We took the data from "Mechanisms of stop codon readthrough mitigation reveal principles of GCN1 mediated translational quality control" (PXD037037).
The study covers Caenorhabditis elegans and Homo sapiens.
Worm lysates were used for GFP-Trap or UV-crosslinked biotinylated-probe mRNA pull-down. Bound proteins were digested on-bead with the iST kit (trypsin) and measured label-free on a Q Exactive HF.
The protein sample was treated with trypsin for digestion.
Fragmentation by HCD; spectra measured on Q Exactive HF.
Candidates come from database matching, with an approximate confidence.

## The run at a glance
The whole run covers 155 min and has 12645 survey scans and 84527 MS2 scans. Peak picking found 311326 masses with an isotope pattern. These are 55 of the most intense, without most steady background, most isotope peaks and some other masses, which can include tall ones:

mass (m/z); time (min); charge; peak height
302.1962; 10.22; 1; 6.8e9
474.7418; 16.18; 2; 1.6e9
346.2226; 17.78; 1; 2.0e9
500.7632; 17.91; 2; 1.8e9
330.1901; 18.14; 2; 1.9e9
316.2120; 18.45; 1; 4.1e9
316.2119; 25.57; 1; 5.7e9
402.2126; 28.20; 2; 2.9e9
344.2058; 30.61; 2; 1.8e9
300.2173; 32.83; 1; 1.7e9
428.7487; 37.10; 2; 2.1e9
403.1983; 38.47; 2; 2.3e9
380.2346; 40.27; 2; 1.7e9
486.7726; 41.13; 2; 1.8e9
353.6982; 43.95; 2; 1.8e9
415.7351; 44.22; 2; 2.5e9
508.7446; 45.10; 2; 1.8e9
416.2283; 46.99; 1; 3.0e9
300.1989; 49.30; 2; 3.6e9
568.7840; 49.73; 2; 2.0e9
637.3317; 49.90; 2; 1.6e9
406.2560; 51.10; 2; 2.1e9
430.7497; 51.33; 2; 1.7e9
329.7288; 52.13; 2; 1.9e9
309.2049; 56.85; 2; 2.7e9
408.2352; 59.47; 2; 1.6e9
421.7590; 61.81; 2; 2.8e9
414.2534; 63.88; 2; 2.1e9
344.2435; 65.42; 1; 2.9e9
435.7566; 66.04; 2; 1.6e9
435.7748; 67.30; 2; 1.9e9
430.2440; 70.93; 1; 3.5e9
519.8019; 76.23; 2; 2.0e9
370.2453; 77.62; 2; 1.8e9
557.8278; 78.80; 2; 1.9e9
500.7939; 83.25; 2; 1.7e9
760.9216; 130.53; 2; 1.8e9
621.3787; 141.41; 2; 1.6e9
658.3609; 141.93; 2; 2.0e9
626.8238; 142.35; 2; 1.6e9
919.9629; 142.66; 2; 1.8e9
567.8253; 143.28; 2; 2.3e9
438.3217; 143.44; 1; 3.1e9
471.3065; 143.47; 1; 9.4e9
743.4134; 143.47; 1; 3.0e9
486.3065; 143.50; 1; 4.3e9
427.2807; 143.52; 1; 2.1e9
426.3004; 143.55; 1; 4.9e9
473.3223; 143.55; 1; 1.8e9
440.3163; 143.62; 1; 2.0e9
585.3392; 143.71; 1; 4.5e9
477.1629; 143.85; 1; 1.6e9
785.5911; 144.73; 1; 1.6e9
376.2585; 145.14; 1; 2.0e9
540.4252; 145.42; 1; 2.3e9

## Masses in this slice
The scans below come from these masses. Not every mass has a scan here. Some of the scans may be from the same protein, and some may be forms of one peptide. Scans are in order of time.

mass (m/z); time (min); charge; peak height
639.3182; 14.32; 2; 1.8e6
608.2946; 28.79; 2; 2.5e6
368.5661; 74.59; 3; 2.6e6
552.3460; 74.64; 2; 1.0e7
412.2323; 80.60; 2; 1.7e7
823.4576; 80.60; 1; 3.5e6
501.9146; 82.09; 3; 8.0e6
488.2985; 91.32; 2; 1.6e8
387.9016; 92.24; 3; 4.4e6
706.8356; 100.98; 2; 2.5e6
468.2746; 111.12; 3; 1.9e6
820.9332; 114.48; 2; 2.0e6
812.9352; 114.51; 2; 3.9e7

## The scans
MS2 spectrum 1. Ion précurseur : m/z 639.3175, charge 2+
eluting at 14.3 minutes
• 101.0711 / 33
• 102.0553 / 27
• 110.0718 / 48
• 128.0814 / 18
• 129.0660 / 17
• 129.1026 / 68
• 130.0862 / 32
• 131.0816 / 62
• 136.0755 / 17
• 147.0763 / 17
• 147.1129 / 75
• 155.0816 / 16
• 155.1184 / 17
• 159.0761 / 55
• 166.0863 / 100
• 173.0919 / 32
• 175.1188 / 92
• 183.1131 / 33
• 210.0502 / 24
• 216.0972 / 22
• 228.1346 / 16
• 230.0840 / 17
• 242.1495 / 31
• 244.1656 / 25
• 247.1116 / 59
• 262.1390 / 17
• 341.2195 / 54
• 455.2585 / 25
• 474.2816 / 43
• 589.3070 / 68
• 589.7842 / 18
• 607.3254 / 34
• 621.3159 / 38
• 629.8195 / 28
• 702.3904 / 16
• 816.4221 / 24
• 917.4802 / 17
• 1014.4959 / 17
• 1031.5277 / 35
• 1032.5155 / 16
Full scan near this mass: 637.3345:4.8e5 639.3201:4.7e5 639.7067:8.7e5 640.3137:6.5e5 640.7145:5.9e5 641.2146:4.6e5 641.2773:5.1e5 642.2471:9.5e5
Potential peptides:
1. VM[+15.9949]NTNIDGNRK, 0.99
From: Small ribosomal subunit protein uS13 (rps-18, O18240)
Labelled peaks: 129.1026 -> y1-H2O; 130.0862 -> y1-NH3; 147.1129 -> y1; 183.1131 -> b2-CH4SO; 247.1116 -> b2; 474.2816 -> y4; 589.3070 -> y5; 589.7842 -> y10^2; 702.3904 -> y6; 917.4802 -> y8; 1014.4959 -> y9-NH3; 1031.5277 -> y9

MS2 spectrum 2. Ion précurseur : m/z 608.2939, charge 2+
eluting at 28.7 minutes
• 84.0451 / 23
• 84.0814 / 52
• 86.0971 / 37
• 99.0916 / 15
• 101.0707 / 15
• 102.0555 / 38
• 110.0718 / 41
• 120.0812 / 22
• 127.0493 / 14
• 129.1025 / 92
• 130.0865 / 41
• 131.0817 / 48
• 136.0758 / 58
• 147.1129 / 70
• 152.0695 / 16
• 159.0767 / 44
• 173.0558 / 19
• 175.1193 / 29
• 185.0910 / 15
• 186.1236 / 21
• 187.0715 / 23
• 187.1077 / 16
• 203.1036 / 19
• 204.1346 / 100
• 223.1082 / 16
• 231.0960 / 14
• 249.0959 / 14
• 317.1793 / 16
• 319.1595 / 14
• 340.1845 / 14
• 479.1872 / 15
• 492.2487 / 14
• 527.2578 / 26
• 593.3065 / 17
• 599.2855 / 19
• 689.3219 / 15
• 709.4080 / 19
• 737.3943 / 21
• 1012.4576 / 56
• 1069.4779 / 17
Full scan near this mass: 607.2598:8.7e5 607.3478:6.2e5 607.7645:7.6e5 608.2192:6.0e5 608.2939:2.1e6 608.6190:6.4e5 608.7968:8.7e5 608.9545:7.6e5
Potential peptides:
1. [-17.0265]-QTGTRPIC[+57.0215]DGK, 0.99
From: Iron-binding zinc finger CDGSH type domain-containing protein (cisd-3.2, Q9BKQ9)
Labelled peaks: 84.0451 -> a1; 84.0814 -> Imm-K-NH3; 86.0971 -> Imm-L/I; 101.0707 -> Imm-Q; 129.1025 -> y1-H2O; 130.0865 -> y1-NH3; 131.0817 -> internal TG-CO; 147.1129 -> y1; 159.0767 -> internal TG; 173.0558 -> internal DG; 185.0910 -> a2; 186.1236 -> y2-H2O; 187.1077 -> y2-NH3; 204.1346 -> y2; 319.1595 -> y3; 479.1872 -> y4; 527.2578 -> b5; 599.2855 -> precursor-H2O^2; 689.3219 -> y6; 737.3943 -> b7; 1012.4576 -> b9; 1069.4779 -> b10

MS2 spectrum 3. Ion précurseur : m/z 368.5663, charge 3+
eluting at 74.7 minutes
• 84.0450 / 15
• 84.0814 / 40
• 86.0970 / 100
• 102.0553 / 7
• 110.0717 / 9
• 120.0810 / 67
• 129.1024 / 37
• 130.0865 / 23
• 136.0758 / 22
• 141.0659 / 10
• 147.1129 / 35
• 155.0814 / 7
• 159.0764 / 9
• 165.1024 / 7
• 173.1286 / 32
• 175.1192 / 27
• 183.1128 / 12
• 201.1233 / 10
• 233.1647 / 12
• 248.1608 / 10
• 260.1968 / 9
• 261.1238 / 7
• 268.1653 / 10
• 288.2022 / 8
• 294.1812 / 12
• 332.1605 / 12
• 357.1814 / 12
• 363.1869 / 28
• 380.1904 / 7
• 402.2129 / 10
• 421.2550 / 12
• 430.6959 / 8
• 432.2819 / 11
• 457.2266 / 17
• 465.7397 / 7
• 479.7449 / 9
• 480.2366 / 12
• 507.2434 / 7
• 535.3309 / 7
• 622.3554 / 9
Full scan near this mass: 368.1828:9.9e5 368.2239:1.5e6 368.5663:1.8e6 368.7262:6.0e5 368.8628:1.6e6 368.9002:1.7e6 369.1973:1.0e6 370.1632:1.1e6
Potential peptides:
1. KVPYALTAIK, 0.90
From: Small ribosomal subunit protein uS13 (rps-18, O18240)
Labelled peaks: 84.0814 -> Imm-K-NH3; 86.0970 -> Imm-L/I; 129.1024 -> y1-H2O; 130.0865 -> y1-NH3; 136.0758 -> Imm-Y; 147.1129 -> y1; 260.1968 -> y2; 332.1605 -> internal PYA; 432.2819 -> y4

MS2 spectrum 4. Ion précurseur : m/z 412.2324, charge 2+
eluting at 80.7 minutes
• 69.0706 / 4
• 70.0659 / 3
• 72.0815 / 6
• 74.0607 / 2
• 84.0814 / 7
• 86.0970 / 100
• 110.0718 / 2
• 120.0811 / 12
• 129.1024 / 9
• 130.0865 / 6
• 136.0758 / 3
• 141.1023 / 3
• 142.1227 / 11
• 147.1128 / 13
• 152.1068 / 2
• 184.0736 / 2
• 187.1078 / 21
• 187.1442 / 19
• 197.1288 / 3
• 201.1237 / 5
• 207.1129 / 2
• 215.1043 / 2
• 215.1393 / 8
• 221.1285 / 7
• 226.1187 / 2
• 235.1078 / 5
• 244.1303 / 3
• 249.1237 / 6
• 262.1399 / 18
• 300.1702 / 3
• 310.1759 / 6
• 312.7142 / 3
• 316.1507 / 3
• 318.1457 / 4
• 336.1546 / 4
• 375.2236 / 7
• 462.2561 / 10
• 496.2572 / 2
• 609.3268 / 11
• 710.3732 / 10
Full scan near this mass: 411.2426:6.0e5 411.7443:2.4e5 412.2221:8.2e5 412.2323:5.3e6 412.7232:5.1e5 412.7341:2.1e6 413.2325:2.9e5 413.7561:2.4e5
Potential peptides:
1. ITFSLDK, 0.99
From: Asparagine--tRNA ligase, cytoplasmic (nars-1, Q19722)
Labelled peaks: 74.0607 -> Imm-T; 84.0814 -> Imm-K-NH3; 86.0970 -> Imm-L/I; 120.0811 -> Imm-F; 129.1024 -> y1-H2O; 130.0865 -> y1-NH3; 147.1128 -> y1; 187.1442 -> a2; 197.1288 -> b2-H2O; 201.1237 -> internal SL; 207.1129 -> internal FS-CO; 215.1393 -> b2; 221.1285 -> internal TF-CO; 235.1078 -> internal FS; 244.1303 -> y2-H2O; 249.1237 -> internal TF; 262.1399 -> y2; 316.1507 -> internal SLD; 318.1457 -> internal TFS-H2O; 336.1546 -> internal TFS; 375.2236 -> y3; 462.2561 -> y4; 609.3268 -> y5; 710.3732 -> y6

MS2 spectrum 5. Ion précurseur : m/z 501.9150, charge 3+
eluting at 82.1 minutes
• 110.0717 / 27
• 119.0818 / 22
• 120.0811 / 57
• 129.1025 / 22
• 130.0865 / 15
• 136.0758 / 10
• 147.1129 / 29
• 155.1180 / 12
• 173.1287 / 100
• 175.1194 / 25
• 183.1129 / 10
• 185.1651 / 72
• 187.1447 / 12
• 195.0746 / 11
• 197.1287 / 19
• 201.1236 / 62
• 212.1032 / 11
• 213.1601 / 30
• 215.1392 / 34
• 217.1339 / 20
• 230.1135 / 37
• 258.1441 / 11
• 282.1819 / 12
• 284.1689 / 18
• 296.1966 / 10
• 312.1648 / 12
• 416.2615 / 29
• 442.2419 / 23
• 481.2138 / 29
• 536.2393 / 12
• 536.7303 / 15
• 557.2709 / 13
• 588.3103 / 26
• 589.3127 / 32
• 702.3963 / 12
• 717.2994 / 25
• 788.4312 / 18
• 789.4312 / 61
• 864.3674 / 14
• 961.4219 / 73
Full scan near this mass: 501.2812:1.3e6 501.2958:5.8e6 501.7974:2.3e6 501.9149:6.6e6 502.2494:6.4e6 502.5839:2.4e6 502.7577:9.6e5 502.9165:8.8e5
Potential peptides:
1. LSITQPFC[+57.0215]DGTHK, 0.99
From: Iron-binding zinc finger CDGSH type domain-containing protein (cisd-3.2, Q9BKQ9)
Labelled peaks: 110.0717 -> Imm-H; 120.0811 -> Imm-F; 129.1025 -> y1-H2O; 130.0865 -> y1-NH3; 147.1129 -> y1; 173.1287 -> a2; 183.1129 -> b2-H2O; 187.1447 -> internal IT-CO; 197.1287 -> internal IT-H2O; 201.1236 -> b2; 212.1032 -> internal TQ-H2O; 215.1392 -> internal IT; 230.1135 -> internal TQ; 284.1689 -> y2; 296.1966 -> b3-H2O; 442.2419 -> y4; 481.2138 -> y8^2; 536.2393 -> y9-H2O^2; 536.7303 -> y9-NH3^2; 557.2709 -> y5; 717.2994 -> y6; 864.3674 -> y7; 961.4219 -> y8

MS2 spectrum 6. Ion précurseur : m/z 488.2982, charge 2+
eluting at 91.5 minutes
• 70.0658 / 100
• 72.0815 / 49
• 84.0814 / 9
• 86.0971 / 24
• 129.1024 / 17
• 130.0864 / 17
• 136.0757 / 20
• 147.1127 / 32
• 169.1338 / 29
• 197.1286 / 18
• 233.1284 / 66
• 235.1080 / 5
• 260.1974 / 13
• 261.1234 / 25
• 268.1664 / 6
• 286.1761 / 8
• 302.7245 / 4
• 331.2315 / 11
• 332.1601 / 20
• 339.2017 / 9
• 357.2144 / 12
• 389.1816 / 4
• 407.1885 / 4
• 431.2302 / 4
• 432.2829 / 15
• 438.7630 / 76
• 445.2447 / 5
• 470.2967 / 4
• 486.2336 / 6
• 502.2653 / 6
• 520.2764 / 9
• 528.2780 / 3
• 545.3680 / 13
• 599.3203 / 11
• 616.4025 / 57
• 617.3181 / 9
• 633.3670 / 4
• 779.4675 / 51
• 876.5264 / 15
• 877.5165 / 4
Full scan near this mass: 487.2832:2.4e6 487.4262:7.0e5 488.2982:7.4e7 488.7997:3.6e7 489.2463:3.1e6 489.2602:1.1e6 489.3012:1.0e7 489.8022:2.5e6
Relative to scan 3, the neutral mass is about 128.10 Da lighter. Shared peaks include scan 3's y1, y2 and y4.
Potential peptides:
1. VPYALTAIK, 0.99
From: Small ribosomal subunit protein uS13 (rps-18, O18240)
Labelled peaks: 70.0658 -> Imm-P; 72.0815 -> Imm-V; 84.0814 -> Imm-K-NH3; 86.0971 -> Imm-L/I; 129.1024 -> y1-H2O; 130.0864 -> y1-NH3; 136.0757 -> Imm-Y; 147.1127 -> y1; 169.1338 -> a2; 197.1286 -> b2; 233.1284 -> internal PY-CO; 235.1080 -> internal YA; 260.1974 -> y2; 261.1234 -> internal PY; 268.1664 -> internal ALT-H2O; 286.1761 -> internal ALT; 331.2315 -> y3; 332.1601 -> internal PYA; 357.2144 -> internal ALTA; 431.2302 -> b4; 432.2829 -> y4; 438.7630 -> y8^2; 445.2447 -> internal PYAL; 545.3680 -> y5; 616.4025 -> y6; 779.4675 -> y7; 876.5264 -> y8

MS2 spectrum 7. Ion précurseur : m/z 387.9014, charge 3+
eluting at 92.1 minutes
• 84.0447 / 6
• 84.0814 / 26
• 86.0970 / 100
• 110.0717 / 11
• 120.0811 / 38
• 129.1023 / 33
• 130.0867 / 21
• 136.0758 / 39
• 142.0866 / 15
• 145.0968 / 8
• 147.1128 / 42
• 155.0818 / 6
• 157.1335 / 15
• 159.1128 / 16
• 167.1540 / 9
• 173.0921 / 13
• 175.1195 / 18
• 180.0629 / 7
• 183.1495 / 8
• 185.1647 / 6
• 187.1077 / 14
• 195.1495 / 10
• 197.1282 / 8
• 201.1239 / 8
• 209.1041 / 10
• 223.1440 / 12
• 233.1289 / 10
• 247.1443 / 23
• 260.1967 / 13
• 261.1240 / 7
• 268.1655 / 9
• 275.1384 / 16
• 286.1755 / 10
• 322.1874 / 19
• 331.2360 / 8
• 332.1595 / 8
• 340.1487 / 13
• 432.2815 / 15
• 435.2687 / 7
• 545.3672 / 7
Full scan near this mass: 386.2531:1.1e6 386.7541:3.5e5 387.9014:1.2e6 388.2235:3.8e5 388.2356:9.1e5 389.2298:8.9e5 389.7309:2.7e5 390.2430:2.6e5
Relative to scan 3, this peptide measures about 58.01 Da heavier. The peaks in common include that scan's y1, y2 and y4.
Potential peptides:
1. K[+58.0055]VPYALTAIK, 0.75
From: Small ribosomal subunit protein uS13 (rps-18, O18240), if the peptide is right
Labelled peaks: 84.0814 -> Imm-K-NH3; 86.0970 -> Imm-L/I; 129.1023 -> y1-H2O; 130.0867 -> y1-NH3; 136.0758 -> Imm-Y; 145.0968 -> internal TA-CO; 147.1128 -> y1; 155.0818 -> internal TA-H2O; 159.1128 -> a1; 173.0921 -> internal TA; 197.1282 -> internal VP; 233.1289 -> internal PY-CO; 260.1967 -> y2; 261.1240 -> internal PY; 268.1655 -> b2-H2O; 286.1755 -> b2; 331.2360 -> y3; 332.1595 -> internal PYA; 432.2815 -> y4; 545.3672 -> y5

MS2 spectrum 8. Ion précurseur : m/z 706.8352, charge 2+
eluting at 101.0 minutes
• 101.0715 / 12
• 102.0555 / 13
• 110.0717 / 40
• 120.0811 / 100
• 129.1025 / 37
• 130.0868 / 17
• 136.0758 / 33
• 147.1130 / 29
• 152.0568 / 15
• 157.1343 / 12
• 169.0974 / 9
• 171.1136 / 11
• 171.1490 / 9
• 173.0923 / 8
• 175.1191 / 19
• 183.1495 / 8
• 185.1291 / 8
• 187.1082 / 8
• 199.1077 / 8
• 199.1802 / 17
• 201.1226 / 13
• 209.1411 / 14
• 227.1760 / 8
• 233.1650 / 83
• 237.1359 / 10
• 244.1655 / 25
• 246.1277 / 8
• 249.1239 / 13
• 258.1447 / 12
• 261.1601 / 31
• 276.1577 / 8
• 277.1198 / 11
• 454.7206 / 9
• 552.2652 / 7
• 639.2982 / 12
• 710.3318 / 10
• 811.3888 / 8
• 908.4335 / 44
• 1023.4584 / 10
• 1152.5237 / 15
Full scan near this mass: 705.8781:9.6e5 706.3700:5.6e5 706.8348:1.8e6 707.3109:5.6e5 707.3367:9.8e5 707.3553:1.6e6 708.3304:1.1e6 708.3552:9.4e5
Potential peptides:
1. LFEDPTASFEEK, 0.99
From: NR LBD domain-containing protein (CELE_Y39E4B.10, A0A679L8N0)
Labelled peaks: 102.0555 -> Imm-E; 120.0811 -> Imm-F; 129.1025 -> y1-H2O; 130.0868 -> y1-NH3; 147.1130 -> y1; 171.1136 -> internal PT-CO; 173.0923 -> internal TA; 199.1077 -> internal PT; 233.1650 -> a2; 249.1239 -> internal FE-CO; 258.1447 -> y2-H2O; 261.1601 -> b2; 276.1577 -> y2; 277.1198 -> internal FE; 454.7206 -> y8^2; 552.2652 -> y4; 639.2982 -> y5; 710.3318 -> y6; 811.3888 -> y7; 908.4335 -> y8; 1023.4584 -> y9

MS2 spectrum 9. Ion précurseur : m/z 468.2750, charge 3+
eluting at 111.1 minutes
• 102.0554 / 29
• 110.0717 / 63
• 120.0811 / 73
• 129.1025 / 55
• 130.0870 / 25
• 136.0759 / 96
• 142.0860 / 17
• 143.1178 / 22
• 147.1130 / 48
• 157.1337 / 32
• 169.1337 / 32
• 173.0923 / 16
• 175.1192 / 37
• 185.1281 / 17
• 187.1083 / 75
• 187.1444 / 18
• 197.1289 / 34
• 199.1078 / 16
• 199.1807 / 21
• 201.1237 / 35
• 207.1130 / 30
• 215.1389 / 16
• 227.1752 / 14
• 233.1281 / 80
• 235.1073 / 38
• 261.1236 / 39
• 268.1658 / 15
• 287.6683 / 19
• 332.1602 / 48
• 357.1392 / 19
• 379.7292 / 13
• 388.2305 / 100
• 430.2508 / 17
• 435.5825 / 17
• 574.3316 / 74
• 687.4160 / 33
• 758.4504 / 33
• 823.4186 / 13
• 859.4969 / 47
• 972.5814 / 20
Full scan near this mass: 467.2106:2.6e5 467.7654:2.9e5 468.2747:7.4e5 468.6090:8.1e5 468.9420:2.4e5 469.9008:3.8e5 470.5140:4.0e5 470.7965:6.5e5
Compared with scan 6, the neutral mass is about 427.22 Da heavier. The peaks in common include that scan's b2. Moved by the same mass: that scan's y1 to 574.3316 (y5 here), y2 to 687.4160 (y6 here), y3 to 758.4504 (y7 here), y4 to 859.4969 (y8 here), y5 to 972.5814 (y9 here).
Potential peptides:
1. VPYALTAIK[+58.0055]GVGR, 0.75
From: Small ribosomal subunit protein uS13 (rps-18, O18240), if the peptide is right
Labelled peaks: 136.0759 -> Imm-Y; 169.1337 -> a2; 175.1192 -> y1; 197.1289 -> b2; 287.6683 -> y5^2; 332.1602 -> internal PYA; 379.7292 -> y7^2; 388.2305 -> y4; 430.2508 -> y8^2; 574.3316 -> y5; 687.4160 -> y6; 758.4504 -> y7; 859.4969 -> y8; 972.5814 -> y9

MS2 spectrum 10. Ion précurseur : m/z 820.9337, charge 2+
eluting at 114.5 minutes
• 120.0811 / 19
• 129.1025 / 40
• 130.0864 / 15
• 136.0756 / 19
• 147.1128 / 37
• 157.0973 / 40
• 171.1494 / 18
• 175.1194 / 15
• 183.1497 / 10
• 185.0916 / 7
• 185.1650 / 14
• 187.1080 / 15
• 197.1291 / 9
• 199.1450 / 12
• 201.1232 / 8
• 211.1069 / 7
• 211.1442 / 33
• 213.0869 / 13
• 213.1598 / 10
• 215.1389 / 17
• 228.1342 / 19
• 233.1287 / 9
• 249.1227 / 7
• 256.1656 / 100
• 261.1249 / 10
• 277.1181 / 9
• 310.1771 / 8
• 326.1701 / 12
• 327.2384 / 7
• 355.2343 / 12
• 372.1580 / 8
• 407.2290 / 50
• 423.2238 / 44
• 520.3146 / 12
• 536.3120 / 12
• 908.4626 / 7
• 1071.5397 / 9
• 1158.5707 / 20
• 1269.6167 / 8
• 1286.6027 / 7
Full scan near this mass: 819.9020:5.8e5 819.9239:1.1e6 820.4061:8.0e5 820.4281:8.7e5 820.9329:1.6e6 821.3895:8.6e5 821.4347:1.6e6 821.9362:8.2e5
Potential peptides:
1. GVVVQSYSADVLP[+15.9949]YK, 0.65
From: Iron-binding zinc finger CDGSH type domain-containing protein (cisd-3.2, Q9BKQ9), if the peptide is right
Labelled peaks: 129.1025 -> a2; 130.0864 -> y1-NH3; 136.0756 -> Imm-Y; 147.1128 -> y1; 157.0973 -> b2; 171.1494 -> internal VV-CO; 185.1650 -> internal VL-CO; 199.1450 -> internal VV; 213.1598 -> internal VL; 228.1342 -> internal VQ; 249.1227 -> internal P[+15.9949]Y-CO; 256.1656 -> b3; 277.1181 -> internal P[+15.9949]Y; 310.1771 -> y2; 327.2384 -> a4; 355.2343 -> b4; 423.2238 -> y3; 536.3120 -> y4; 1071.5397 -> y9; 1158.5707 -> y10

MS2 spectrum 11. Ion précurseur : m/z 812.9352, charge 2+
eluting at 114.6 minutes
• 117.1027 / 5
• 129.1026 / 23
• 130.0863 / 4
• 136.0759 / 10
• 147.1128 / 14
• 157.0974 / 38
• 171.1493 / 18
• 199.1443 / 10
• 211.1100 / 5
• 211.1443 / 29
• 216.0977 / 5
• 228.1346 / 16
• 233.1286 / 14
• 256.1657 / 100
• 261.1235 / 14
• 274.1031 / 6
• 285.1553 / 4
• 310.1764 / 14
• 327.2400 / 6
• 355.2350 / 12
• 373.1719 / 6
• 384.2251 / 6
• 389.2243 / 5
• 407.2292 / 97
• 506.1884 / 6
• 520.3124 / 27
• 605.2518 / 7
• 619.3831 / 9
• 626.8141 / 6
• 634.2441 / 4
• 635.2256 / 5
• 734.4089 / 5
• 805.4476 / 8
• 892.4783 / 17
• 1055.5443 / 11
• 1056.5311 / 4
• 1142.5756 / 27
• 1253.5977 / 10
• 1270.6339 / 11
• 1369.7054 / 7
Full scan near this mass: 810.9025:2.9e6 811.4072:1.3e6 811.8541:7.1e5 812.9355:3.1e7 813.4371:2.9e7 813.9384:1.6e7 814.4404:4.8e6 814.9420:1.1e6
Potential peptides:
1. GVVVQSYSADVLPYK, 0.99
From: Iron-binding zinc finger CDGSH type domain-containing protein (cisd-3.2, Q9BKQ9)
Labelled peaks: 129.1026 -> a2; 130.0863 -> y1-NH3; 136.0759 -> Imm-Y; 147.1128 -> y1; 157.0974 -> b2; 171.1493 -> internal VV-CO; 199.1443 -> internal VV; 211.1443 -> internal LP; 216.0977 -> internal QS; 228.1346 -> internal VQ; 233.1286 -> internal PY-CO; 256.1657 -> b3; 261.1235 -> internal PY; 274.1031 -> internal SAD; 310.1764 -> y2; 327.2400 -> a4; 355.2350 -> b4; 373.1719 -> internal SADV; 407.2292 -> y3; 520.3124 -> y4; 619.3831 -> y5; 626.8141 -> y11-H2O^2; 734.4089 -> y6; 805.4476 -> y7; 892.4783 -> y8; 1055.5443 -> y9; 1142.5756 -> y10; 1253.5977 -> y11-NH3; 1270.6339 -> y11; 1369.7054 -> y12

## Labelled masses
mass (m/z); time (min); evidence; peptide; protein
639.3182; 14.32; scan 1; VM[+15.9949]NTNIDGNRK; rps-18
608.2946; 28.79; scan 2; [-17.0265]-QTGTRPIC[+57.0215]DGK; cisd-3.2
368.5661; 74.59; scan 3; KVPYALTAIK; rps-18
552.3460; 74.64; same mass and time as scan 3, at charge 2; KVPYALTAIK; rps-18
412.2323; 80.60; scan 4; ITFSLDK; nars-1
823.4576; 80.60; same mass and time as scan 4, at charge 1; ITFSLDK; nars-1
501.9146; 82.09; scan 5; LSITQPFC[+57.0215]DGTHK; cisd-3.2
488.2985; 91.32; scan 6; VPYALTAIK; rps-18
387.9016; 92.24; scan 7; K[+58.0055]VPYALTAIK (uncertain); rps-18, if the peptide is right
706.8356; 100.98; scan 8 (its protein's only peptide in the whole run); LFEDPTASFEEK; NR LBD domain-containing protein (A0A679L8N0) (rests on one peptide)
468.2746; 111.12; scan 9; VPYALTAIK[+58.0055]GVGR (uncertain); rps-18, if the peptide is right
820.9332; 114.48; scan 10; GVVVQSYSADVLP[+15.9949]YK (uncertain); cisd-3.2, if the peptide is right
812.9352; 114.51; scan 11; GVVVQSYSADVLPYK; cisd-3.2

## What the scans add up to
- Scans 1, 3 and 6: 3 peptides of Small ribosomal subunit protein uS13 (rps-18, O18240). These scans cover residues 15-34 of its 154 residues. Scans 7 and 9 may belong here too.
- Scans 2, 5 and 11: 3 peptides of Iron-binding zinc finger CDGSH type domain-containing protein (cisd-3.2, Q9BKQ9). These scans cover residues 25-39, 65-77 and 104-114 of its 156 residues. Scan 10 may belong here too.